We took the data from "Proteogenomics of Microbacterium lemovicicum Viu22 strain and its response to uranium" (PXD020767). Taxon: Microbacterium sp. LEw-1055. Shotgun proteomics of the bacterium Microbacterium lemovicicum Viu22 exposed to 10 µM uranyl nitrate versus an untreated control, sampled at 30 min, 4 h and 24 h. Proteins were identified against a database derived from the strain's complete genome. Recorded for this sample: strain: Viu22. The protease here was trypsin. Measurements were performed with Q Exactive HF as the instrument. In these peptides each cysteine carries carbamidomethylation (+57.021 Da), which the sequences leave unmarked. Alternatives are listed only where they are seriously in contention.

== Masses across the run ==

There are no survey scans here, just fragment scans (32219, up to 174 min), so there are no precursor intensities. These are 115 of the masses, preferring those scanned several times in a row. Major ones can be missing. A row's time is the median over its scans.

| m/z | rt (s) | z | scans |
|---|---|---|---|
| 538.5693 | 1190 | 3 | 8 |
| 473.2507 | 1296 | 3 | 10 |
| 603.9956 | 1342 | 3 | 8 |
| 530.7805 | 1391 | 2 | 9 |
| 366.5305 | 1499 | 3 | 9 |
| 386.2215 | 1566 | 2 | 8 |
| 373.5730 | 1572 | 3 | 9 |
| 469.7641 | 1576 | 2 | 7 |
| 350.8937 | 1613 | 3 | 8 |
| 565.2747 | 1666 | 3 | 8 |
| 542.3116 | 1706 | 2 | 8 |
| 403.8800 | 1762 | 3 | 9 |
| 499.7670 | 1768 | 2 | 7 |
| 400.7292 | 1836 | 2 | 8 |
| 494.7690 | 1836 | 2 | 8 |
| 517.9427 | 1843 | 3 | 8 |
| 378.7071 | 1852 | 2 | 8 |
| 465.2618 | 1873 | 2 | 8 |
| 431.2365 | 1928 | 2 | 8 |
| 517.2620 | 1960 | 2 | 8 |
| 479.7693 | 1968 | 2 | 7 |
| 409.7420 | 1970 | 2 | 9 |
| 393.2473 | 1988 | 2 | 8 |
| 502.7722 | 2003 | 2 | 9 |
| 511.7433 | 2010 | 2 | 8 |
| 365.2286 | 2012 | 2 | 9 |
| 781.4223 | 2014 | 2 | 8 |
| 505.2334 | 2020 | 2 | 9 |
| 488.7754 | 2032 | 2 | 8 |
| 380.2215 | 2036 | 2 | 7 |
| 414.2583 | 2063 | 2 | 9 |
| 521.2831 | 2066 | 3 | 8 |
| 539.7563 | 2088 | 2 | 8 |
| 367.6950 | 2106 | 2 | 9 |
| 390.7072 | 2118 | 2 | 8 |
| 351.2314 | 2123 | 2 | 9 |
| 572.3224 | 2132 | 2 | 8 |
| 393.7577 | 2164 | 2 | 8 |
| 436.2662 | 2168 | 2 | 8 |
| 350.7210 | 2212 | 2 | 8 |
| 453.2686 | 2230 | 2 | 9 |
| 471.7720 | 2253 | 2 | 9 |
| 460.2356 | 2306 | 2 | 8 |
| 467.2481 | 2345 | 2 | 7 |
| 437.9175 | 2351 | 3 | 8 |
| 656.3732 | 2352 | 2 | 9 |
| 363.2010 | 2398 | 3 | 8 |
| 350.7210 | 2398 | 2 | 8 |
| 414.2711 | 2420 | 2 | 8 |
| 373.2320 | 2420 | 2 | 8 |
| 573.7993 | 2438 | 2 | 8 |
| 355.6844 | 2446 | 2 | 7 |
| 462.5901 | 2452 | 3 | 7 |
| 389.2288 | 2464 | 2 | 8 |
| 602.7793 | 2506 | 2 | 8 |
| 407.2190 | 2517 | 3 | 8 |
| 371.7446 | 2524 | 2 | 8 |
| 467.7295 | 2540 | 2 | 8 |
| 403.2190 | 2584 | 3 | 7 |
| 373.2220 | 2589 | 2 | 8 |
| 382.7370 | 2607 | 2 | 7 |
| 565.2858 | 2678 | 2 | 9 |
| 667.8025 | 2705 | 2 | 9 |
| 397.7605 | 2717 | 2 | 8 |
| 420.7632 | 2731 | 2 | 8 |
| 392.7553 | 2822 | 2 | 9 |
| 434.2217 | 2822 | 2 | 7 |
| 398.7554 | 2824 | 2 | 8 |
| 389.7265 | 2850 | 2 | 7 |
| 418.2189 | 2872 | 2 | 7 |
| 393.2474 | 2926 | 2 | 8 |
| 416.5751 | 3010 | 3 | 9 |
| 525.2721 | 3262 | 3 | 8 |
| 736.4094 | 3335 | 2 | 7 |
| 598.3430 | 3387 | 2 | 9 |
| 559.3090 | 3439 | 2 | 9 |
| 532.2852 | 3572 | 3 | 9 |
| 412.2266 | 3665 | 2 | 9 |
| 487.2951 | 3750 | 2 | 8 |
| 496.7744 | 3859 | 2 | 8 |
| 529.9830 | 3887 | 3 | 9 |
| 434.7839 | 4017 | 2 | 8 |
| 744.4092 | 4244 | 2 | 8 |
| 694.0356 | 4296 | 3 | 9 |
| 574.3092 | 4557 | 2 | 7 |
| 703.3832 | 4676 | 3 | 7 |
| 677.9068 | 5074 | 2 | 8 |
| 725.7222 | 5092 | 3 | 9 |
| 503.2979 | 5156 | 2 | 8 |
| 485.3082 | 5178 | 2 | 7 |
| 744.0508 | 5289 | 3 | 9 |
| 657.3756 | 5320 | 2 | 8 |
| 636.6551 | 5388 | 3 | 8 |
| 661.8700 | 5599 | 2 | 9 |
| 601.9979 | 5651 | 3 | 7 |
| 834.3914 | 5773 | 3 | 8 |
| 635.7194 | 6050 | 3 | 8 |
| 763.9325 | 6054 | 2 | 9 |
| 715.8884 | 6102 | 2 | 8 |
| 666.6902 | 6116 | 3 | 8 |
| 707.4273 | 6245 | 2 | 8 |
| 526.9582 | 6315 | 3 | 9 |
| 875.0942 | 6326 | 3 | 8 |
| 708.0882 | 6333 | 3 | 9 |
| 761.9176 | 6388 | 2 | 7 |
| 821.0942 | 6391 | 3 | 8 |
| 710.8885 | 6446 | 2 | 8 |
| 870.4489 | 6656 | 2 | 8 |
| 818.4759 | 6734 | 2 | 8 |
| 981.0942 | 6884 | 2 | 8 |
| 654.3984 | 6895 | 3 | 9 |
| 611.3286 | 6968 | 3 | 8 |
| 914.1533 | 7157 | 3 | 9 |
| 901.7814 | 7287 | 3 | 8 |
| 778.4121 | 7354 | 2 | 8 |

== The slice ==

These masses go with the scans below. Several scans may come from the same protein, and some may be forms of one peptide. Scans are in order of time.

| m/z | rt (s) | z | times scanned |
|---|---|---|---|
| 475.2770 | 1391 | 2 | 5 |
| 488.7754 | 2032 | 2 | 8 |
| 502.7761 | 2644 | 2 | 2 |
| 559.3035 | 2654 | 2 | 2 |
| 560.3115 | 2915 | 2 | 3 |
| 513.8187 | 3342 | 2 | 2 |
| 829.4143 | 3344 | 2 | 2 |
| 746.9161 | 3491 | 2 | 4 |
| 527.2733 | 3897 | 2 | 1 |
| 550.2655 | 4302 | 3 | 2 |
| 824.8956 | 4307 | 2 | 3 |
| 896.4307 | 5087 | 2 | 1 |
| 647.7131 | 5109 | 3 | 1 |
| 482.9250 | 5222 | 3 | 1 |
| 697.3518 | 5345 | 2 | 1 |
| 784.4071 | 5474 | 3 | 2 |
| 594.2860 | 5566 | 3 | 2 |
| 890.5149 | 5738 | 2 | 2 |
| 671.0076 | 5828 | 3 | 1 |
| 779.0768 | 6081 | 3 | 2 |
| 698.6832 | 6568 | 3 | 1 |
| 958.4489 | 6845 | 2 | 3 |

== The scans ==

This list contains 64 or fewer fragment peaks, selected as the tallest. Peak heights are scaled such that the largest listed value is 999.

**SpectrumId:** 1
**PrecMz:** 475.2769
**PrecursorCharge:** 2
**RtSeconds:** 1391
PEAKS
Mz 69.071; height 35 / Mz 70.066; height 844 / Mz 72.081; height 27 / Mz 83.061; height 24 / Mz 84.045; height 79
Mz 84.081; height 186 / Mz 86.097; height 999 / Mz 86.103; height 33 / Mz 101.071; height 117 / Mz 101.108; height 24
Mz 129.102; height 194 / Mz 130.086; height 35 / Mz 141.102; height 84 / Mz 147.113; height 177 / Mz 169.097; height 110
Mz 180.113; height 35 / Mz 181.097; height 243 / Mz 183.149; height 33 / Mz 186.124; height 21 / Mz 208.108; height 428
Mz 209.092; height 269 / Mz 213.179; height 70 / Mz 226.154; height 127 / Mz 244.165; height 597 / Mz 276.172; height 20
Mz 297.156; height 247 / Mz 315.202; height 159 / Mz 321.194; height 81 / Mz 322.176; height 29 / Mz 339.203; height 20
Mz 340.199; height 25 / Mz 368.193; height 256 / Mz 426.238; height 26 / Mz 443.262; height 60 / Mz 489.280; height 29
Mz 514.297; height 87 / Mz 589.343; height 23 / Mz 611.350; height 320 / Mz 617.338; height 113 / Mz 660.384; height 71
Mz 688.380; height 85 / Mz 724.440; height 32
Peak assignments:
147.113	y1
244.165	y2
315.202	y3
443.262	y4
514.297	y5
611.350	y6
724.440	y7
339.203	b3
129.102	y1-H2O
130.086	y1-NH3
226.154	y2-H2O
426.238	y4-NH3
208.108	b2-H2O
209.092	b2-NH3
321.194	b3-H2O
322.176	b3-NH3
489.280	b5-H2O
617.338	b6-H2O
688.380	b7-H2O
101.071	a1
141.102	internal PA-CO
169.097	internal PA
297.156	internal PAQ
368.193	internal PAQA
70.066	immonium P
84.045	immonium Q-NH3
84.081	immonium K-NH3
86.097	immonium L/I
101.108	immonium K
Rank 1: QPIPAQAPK (high, 99%)

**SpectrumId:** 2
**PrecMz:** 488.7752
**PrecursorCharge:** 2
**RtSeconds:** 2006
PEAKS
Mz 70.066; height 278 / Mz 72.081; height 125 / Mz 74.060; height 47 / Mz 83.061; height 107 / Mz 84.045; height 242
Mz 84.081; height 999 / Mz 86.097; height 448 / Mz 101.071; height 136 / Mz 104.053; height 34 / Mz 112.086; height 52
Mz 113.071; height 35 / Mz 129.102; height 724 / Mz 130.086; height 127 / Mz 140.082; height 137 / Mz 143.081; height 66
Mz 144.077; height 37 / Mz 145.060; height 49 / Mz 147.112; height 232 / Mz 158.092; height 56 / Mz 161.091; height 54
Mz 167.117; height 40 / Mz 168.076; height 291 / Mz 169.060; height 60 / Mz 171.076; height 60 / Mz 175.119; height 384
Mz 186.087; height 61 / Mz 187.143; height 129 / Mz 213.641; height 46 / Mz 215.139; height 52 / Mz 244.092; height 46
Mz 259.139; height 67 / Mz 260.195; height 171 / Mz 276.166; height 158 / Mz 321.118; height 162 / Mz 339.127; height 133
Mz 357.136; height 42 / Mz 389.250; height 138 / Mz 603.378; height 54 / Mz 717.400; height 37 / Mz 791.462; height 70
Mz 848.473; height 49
Peak assignments:
175.119	y1
276.166	y2
389.250	y3
603.378	y5
791.462	y7
186.087	b2
259.139	y2-NH3
168.076	b2-H2O
169.060	b2-NH3
101.071	a1
158.092	a2
74.060	immonium T
84.045	immonium Q-NH3
86.097	immonium L/I
112.086	immonium R-NH3
Rank 1: QGSTLTLTR (high, 99%)

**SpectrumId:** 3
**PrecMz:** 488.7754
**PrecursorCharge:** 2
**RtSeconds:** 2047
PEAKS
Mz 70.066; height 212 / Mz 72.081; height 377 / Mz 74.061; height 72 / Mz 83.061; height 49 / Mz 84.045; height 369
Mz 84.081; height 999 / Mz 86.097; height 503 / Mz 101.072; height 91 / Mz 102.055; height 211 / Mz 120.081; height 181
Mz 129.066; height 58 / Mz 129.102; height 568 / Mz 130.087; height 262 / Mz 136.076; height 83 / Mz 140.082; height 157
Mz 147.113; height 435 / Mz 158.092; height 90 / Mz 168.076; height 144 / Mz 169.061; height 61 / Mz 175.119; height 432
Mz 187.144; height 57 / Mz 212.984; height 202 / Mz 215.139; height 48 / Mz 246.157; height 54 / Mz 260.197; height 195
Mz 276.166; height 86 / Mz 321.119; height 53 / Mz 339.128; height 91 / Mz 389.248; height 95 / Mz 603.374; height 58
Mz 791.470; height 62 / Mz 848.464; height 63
Same precursor as scan 2. Recurring here: that scan's y1, y2, y3, y5 and y7.
Peak assignments:
175.119	y1
276.166	y2
389.248	y3
603.374	y5
791.470	y7
168.076	b2-H2O
169.061	b2-NH3
101.072	a1
158.092	a2
74.061	immonium T
84.045	immonium Q-NH3
86.097	immonium L/I
Rank 1: QGSTLTLTR (high, 99%)

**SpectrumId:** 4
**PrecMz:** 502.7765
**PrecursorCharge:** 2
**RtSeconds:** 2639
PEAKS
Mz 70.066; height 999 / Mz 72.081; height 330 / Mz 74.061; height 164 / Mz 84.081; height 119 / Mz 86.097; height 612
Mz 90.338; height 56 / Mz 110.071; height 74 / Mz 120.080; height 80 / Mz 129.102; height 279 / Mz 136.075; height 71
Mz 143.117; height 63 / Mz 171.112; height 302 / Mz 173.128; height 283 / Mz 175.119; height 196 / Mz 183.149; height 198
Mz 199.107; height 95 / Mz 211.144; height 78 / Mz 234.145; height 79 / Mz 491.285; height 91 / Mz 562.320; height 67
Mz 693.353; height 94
Peak assignments:
234.145	y2
491.285	y5
562.320	y6
693.353	y7
199.107	b2
129.102	y1-H2O
74.061	a1
171.112	a2
183.149	internal PL-CO
211.144	internal PL
70.066	immonium P
84.081	immonium K-NH3
86.097	immonium L/I
Rank 1: TPLMASGLSK (high, 99%)
From: ABC transporter (RSA3_12875, A0A147F5S0, Microbacterium testaceum)

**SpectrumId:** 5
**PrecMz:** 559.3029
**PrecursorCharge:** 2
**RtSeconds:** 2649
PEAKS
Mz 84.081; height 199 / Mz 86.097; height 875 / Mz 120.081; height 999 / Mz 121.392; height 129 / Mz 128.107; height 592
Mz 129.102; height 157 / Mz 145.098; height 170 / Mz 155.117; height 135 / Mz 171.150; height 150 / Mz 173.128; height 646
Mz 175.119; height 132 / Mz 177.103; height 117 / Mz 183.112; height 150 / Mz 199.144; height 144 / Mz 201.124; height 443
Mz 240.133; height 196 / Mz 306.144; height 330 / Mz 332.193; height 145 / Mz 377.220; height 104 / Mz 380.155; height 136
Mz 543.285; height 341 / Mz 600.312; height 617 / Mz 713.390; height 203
Peak assignments:
332.193	y4
543.285	y6
600.312	y7
713.390	y8
201.124	b2
129.102	y1-H2O
183.112	b2-H2O
240.133	b3-H2O
173.128	a2
306.144	internal TGF
84.081	immonium K-NH3
86.097	immonium L/I
120.081	immonium F
Rank 1: VTGFLGPNGAGK (fairly high, 90%)
From: Multidrug ABC transporter ATP-binding protein (MTE01_24370, A0A4Y3QMZ7, Microbacterium testaceum)

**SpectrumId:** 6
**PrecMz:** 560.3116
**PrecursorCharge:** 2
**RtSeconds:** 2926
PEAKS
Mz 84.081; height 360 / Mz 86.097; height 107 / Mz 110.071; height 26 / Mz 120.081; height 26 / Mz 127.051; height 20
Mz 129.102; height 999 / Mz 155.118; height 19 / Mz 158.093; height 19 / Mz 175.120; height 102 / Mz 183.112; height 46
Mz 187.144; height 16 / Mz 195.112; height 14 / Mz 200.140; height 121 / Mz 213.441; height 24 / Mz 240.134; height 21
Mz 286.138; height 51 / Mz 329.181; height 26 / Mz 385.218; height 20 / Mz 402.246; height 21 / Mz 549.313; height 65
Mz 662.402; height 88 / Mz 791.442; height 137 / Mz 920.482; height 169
Peak assignments:
175.120	y1
402.246	y3
549.313	y4
662.402	y5
791.442	y6
920.482	y7
200.140	b2
329.181	b3
158.093	y1-NH3
385.218	y3-NH3
183.112	b2-NH3
84.081	immonium K-NH3
86.097	immonium L/I
120.081	immonium F
Rank 1: AKEELFNLR (high, 99%)
From: Large ribosomal subunit protein uL29 (rpmC, A0A147EWG0, Microbacterium testaceum)

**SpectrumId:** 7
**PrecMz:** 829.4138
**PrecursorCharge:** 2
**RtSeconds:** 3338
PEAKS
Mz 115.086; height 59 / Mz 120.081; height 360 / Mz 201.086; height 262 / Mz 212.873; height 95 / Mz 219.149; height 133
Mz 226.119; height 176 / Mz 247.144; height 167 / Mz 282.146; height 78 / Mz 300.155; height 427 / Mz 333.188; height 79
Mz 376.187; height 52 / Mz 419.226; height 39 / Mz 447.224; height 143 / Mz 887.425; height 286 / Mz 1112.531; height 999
Peak assignments:
333.188	y3
887.425	y9
1112.531	y11
201.086	b2
300.155	b3
447.224	b4
282.146	b3-H2O
419.226	a4
219.149	internal VF-CO
226.119	internal PQ
247.144	internal VF
120.081	immonium F
Rank 1: EAVFVPQPGPTSDSAR (fairly high, 90%)

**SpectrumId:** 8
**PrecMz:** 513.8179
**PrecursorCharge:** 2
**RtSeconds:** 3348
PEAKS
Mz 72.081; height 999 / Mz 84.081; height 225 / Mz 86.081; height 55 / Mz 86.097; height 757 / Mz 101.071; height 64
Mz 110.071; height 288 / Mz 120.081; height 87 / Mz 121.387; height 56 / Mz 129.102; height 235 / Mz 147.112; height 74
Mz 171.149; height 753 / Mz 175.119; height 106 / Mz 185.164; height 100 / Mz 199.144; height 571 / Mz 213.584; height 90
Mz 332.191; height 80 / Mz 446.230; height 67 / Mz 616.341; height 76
Peak assignments:
147.112	y1
332.191	y4
446.230	y5
616.341	y7
199.144	b2
129.102	y1-H2O
171.149	a2
72.081	immonium V
84.081	immonium K-NH3
86.097	immonium L/I
Rank 1: VVVLGLNGAGK (high, 99%)
From: a variant or close relative of ABC transporter (RSA3_12875, A0A147F5S0, Microbacterium testaceum)

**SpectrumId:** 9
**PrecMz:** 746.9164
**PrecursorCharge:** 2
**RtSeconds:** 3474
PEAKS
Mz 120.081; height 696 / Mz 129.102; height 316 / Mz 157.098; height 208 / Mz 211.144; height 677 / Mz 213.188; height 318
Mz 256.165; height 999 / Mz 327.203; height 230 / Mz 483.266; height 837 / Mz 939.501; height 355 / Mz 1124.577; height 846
Peak assignments:
483.266	y5
939.501	y11
1124.577	y14
157.098	b2
256.165	b3
129.102	a2
327.203	internal GVIG
Rank 1: VGVIGGAGGSLAAPGGPR (fairly high, 90%)

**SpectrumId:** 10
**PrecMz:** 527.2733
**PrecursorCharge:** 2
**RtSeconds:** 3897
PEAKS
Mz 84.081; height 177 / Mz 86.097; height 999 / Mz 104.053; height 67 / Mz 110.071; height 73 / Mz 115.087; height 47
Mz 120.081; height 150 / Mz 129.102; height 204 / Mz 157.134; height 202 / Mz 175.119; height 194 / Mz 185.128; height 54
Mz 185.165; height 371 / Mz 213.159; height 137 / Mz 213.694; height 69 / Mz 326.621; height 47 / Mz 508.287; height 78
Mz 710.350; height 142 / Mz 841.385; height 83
Peak assignments:
175.119	y1
508.287	y4
710.350	y6
841.385	y7
213.159	b2
185.165	a2
86.097	immonium L/I
104.053	immonium M
120.081	immonium F
Rank 1: VLMSDVSFR (high, 99%)
From: ABC transporter (RSA3_12875, A0A147F5S0, Microbacterium testaceum)

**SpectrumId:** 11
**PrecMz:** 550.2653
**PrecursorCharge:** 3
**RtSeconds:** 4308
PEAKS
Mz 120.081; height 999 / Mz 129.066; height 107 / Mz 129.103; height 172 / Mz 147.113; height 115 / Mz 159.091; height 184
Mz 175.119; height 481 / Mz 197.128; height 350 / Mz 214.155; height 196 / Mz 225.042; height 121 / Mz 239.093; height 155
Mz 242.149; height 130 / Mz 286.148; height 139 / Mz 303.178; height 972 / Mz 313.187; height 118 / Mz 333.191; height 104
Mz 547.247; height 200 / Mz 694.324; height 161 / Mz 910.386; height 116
Peak assignments:
175.119	y1
303.178	y2
547.247	y4
694.324	y5
910.386	y7
242.149	b2
313.187	b3
286.148	y2-NH3
214.155	a2
120.081	immonium F
Rank 1: QLAPSELDTFEDQR (high, 99%)
From: Large ribosomal subunit protein uL29 (rpmC, A0A147EWG0, Microbacterium testaceum)

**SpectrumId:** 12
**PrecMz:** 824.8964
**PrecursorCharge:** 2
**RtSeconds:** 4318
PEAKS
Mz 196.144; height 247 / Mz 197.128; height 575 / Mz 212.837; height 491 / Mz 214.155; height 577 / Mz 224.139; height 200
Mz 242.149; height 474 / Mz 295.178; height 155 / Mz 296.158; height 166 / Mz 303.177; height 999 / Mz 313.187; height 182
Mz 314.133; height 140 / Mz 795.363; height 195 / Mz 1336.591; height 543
The same neutral mass as scan 11, in a different charge state and at about the same time. Shared peaks include scan 11's b2, b3 and y2.
Peak assignments:
303.177	y2
795.363	y6
1336.591	y11
242.149	b2
313.187	b3
224.139	b2-H2O
295.178	b3-H2O
296.158	b3-NH3
214.155	a2
314.133	internal PSE
Rank 1: QLAPSELDTFEDQR (fairly high, 90%)
From: Large ribosomal subunit protein uL29 (rpmC, A0A147EWG0, Microbacterium testaceum)

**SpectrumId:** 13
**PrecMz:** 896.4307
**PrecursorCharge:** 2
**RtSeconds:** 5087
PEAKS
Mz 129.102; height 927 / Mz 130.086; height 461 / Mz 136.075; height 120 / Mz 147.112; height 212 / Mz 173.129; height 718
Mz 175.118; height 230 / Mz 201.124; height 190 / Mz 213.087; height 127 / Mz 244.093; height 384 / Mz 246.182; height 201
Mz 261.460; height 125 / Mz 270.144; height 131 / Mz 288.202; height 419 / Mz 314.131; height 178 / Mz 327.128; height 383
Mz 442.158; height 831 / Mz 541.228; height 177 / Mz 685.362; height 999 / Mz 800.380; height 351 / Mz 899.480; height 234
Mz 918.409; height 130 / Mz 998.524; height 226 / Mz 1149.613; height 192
Peak assignments:
147.112	y1
246.182	y2
327.128	b4
442.158	b5
541.228	b6
129.102	y1-H2O
130.086	y1-NH3
244.093	internal GAD
136.075	immonium Y
Rank 1: [Gln->pyro-Glu]-QSGADVYDKWVANEVK (fairly high, 90%)
From: Alpha-glucoside ABC transporter substrate-binding protein (aglE, A0A4Y3QSK2, Microbacterium testaceum)

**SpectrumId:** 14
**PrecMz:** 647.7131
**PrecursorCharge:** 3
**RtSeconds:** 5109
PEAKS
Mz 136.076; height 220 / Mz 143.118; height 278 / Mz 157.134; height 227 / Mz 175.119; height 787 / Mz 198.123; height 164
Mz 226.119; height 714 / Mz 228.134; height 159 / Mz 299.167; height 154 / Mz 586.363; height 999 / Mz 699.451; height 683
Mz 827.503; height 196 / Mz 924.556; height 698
Peak assignments:
175.119	y1
586.363	y6
699.451	y7
827.503	y8
924.556	y9
198.123	internal PQ-CO
226.119	internal PQ
228.134	internal LGG
299.167	internal GQL
Rank 1: LKGQLASFTAPQLGGLAIR (fairly high, 90%)

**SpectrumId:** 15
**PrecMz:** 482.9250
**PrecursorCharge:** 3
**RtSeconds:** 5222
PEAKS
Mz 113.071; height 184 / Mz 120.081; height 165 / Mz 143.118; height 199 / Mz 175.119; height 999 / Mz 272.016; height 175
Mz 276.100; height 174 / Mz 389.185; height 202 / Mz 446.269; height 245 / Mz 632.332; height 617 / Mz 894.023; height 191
Peak assignments:
175.119	y1
446.269	y4
632.332	y6
276.100	b2
389.185	b3
Rank 1: M[Oxidation]QILDVVDAASLR (fairly high, 90%)

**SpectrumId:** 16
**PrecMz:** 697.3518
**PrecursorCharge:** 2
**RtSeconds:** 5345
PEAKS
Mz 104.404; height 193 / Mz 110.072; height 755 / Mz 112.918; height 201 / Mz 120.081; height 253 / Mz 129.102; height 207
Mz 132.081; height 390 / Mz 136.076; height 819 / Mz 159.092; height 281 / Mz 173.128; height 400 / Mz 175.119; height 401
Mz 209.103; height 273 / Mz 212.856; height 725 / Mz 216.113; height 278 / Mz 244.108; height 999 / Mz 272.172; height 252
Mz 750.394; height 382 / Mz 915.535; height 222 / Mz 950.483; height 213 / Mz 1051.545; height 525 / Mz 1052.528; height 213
Peak assignments:
175.119	y1
272.172	y2
750.394	y6
950.483	y8
244.108	b2
216.113	a2
136.076	immonium Y
159.092	immonium W
Rank 1: GWVTAEYAMLPR (fairly high, 90%)
From: Ribonuclease PH (rph, A0A2T7WT66, Microbacterium testaceum)

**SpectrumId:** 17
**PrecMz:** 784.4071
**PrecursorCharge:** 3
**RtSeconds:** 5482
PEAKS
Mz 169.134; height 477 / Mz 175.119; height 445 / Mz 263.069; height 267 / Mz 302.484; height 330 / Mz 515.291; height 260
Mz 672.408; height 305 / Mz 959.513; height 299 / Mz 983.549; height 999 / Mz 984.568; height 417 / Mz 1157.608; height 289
Peak assignments:
175.119	y1
672.408	y6
983.549	y9
515.291	b5
959.513	b9
263.069	internal M[Oxidation]D
Rank 1: SGLTRPTFVM[Oxidation]DFPVDTSPLVR (fairly high, 90%)
From: Lysine--tRNA ligase (lysS, A0A147EZ76, Microbacterium testaceum)

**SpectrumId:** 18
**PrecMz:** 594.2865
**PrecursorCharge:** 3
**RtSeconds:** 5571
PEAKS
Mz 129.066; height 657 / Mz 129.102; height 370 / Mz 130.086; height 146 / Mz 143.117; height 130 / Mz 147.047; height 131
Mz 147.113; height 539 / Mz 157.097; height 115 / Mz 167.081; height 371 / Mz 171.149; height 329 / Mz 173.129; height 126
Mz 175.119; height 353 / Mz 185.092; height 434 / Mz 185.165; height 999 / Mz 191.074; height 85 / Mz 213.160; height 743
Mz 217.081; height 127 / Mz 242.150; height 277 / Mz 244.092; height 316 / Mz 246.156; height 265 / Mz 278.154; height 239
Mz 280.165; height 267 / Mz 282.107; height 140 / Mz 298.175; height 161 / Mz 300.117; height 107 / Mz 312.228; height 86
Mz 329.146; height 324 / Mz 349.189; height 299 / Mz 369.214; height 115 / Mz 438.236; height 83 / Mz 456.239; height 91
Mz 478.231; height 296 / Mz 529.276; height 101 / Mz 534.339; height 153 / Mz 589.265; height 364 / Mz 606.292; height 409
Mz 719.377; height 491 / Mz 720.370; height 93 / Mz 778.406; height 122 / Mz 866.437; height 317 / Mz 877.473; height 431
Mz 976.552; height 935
Peak assignments:
147.113	y1
278.154	y2
349.189	y3
478.231	y4
606.292	y5
719.377	y6
866.437	y7
129.066	b2
244.092	b3
129.102	y1-H2O
130.086	y1-NH3
589.265	y5-NH3
280.165	internal PSL-H2O
282.107	internal DPS-H2O
298.175	internal PSL
300.117	internal DPS
329.146	internal QEA
369.214	internal PSLA
Rank 1: GADPSLASSEFLQEAMK (high, 99%)
From: Alpha-glucoside ABC transporter substrate-binding protein (aglE, A0A4Y3QSK2, Microbacterium testaceum)
Likely also present: IVVVEDFVLR (2+, m/z 594.85): y1 175.119, b2 213.160, b3 312.228, y4 534.339, y6 778.406, y7 877.473, y8 976.552

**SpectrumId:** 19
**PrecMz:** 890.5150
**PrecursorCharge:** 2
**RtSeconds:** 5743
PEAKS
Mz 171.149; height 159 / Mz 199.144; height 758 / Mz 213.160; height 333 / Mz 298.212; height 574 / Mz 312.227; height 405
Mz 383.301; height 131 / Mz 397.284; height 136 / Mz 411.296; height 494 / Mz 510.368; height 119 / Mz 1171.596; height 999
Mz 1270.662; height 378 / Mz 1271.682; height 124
Peak assignments:
1171.596	y10
1270.662	y11
199.144	b2
298.212	b3
411.296	b4
510.368	b5
171.149	a2
383.301	a4
213.160	internal VL
312.227	internal VVL
Rank 1: VVVLVVPTNEELEIAR (fairly high, 90%)

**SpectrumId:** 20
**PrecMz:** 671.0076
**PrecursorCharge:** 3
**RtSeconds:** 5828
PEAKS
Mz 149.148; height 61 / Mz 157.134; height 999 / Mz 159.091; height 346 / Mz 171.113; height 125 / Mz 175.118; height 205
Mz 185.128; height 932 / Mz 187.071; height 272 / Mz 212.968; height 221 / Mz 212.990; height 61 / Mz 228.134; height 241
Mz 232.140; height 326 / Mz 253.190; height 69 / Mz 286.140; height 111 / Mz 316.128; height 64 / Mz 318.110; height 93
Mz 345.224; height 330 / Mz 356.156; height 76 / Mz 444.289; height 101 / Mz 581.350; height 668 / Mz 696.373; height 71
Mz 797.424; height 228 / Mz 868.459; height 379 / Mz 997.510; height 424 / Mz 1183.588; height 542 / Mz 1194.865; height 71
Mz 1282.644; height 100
Peak assignments:
175.118	y1
232.140	y2
345.224	y3
444.289	y4
581.350	y5
696.373	y6
797.424	y7
868.459	y8
997.510	y9
1183.588	y10
1282.644	y11
185.128	b2
157.134	a2
171.113	internal IG
187.071	internal GE
228.134	internal IGG
286.140	internal GEV
316.128	internal WE
318.110	internal MGE
159.091	immonium W
Rank 1: IAIGGMGEVWEATDHVIGR (high, 99%)
From: non-specific serine/threonine protein kinase (DC432_03965, A0A2T7WVB1, Microbacterium testaceum)

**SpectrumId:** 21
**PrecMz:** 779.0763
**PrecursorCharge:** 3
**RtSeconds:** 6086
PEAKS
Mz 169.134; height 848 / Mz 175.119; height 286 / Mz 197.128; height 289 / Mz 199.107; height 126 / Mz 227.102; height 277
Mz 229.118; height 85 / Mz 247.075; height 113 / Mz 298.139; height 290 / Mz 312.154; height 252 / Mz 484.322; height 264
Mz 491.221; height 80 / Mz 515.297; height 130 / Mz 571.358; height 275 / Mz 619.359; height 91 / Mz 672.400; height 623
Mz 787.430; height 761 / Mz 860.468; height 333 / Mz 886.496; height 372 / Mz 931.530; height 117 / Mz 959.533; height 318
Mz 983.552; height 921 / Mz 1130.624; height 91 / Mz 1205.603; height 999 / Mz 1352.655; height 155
Compared with scan 17, the neutral mass is about 15.99 Da lighter. The peaks in common include scan 17's b5, b9, y1, y6 and y9.
Peak assignments:
175.119	y1
484.322	y4
571.358	y5
672.400	y6
787.430	y7
886.496	y8
983.552	y9
1130.624	y10
515.297	b5
860.468	b8
959.533	b9
1205.603	b11
1352.655	b12
931.530	a9
169.134	internal PV-CO
197.128	internal PV
199.107	internal PT
247.075	internal MD
312.154	internal PVD
Rank 1: SGLTRPTFVMDFPVDTSPLVR (high, 99%)
From: Lysine--tRNA ligase (lysS, A0A147EZ76, Microbacterium testaceum)

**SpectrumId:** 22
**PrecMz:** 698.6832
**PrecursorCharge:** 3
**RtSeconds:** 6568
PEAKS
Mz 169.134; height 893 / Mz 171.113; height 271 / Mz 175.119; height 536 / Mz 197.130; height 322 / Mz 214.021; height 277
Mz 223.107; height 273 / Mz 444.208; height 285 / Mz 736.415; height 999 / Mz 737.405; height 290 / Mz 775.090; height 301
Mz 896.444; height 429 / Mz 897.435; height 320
Peak assignments:
175.119	y1
736.415	y6
896.444	y7
171.113	b2
444.208	b5
169.134	internal PV-CO
197.130	internal PV
Rank 1: AVDASGIVENEICPVFFAR (fairly high, 90%)

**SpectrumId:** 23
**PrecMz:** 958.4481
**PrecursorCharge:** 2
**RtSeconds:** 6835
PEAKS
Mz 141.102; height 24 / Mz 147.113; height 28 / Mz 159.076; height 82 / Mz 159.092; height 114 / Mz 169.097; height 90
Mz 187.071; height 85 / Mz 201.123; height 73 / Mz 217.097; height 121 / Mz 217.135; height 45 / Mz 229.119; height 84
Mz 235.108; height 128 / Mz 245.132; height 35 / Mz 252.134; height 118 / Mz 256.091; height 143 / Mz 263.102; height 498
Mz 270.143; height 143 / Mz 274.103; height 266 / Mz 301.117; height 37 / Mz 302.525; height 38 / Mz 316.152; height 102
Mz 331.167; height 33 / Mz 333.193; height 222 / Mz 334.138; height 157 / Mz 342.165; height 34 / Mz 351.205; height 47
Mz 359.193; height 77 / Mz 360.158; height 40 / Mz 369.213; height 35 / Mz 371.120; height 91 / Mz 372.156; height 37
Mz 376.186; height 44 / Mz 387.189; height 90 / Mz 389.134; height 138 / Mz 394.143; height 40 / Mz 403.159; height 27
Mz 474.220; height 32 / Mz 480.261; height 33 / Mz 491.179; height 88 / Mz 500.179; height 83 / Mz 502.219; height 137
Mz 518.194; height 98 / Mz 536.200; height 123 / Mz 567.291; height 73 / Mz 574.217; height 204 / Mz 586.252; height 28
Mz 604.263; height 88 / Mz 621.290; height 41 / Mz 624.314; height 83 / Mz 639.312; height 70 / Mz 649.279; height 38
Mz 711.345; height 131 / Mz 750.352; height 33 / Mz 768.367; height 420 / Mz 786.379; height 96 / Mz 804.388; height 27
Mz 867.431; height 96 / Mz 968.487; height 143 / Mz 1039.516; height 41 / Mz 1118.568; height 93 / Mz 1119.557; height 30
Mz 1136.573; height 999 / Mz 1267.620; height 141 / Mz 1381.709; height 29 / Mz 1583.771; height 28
Peak assignments:
147.113	y1
333.193	y2
480.261	y3
567.291	y4
624.314	y5
711.345	y6
768.367	y7
867.431	y8
968.487	y9
1039.516	y10
1136.573	y11
1267.620	y12
263.102	b2
334.138	b3
536.200	b5
649.279	b6
750.352	y7-H2O
1118.568	y11-H2O
1119.557	y11-NH3
403.159	b4-H2O
518.194	b5-H2O
235.108	a2
621.290	a6
141.102	internal PA-CO
159.076	internal AS
169.097	internal PA
187.071	internal DA
201.123	internal TV
217.135	internal LM-CO
229.119	internal DL
245.132	internal LM
252.134	internal PAT-H2O
256.091	internal DAS-H2O
270.143	internal PAT
274.103	internal DAS
316.152	internal SDL
360.158	internal DLM
369.213	internal PATV
387.189	internal ASDL
159.092	immonium W
Rank 1: FDASDLMPATVGSGSFWK (high, 99%)
From: Alpha-glucoside ABC transporter substrate-binding protein (aglE, A0A4Y3QSK2, Microbacterium testaceum)

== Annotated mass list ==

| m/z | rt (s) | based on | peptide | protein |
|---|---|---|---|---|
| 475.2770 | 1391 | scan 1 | QPIPAQAPK | - |
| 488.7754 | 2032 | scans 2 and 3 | QGSTLTLTR | - |
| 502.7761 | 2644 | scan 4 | TPLMASGLSK | ABC transporter (A0A147F5S0) |
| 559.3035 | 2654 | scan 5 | VTGFLGPNGAGK | Multidrug ABC transporter ATP-binding protein (A0A4Y3QMZ7) |
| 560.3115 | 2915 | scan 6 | AKEELFNLR | rpmC |
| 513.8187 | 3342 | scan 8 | VVVLGLNGAGK | a variant or close relative of ABC transporter (A0A147F5S0) |
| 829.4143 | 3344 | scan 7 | EAVFVPQPGPTSDSAR | - |
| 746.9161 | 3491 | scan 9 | VGVIGGAGGSLAAPGGPR | - |
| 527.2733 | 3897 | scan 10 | VLMSDVSFR | ABC transporter (A0A147F5S0) |
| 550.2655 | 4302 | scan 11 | QLAPSELDTFEDQR | rpmC |
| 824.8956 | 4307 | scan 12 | QLAPSELDTFEDQR | rpmC |
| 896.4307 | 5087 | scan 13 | [Gln->pyro-Glu]-QSGADVYDKWVANEVK | aglE |
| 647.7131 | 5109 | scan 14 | LKGQLASFTAPQLGGLAIR | - |
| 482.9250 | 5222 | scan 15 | M[Oxidation]QILDVVDAASLR | - |
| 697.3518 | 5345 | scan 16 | GWVTAEYAMLPR | rph |
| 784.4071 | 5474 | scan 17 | SGLTRPTFVM[Oxidation]DFPVDTSPLVR | lysS |
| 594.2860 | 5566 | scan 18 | GADPSLASSEFLQEAMK | aglE |
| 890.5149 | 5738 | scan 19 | VVVLVVPTNEELEIAR | - |
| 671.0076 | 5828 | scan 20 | IAIGGMGEVWEATDHVIGR | non-specific serine/threonine protein kinase (A0A2T7WVB1) |
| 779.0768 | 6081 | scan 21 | SGLTRPTFVMDFPVDTSPLVR | lysS |
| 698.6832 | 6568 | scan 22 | AVDASGIVENEICPVFFAR | - |
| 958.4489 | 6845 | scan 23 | FDASDLMPATVGSGSFWK | aglE |

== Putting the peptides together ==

- Scans 4, 8 and 10: 3 peptides of ABC transporter (RSA3_12875, A0A147F5S0, Microbacterium testaceum) or of its close relatives.
- Scans 6, 11 and 12: 2 peptides of Large ribosomal subunit protein uL29 (rpmC, A0A147EWG0, Microbacterium testaceum). These scans cover residues 7-20 and 28-36 of its 104 residues.
- Scans 13, 18 and 23: 3 peptides of Alpha-glucoside ABC transporter substrate-binding protein (aglE, A0A4Y3QSK2, Microbacterium testaceum). These scans cover residues 218-233, 374-390 and 401-418 of its 442 residues.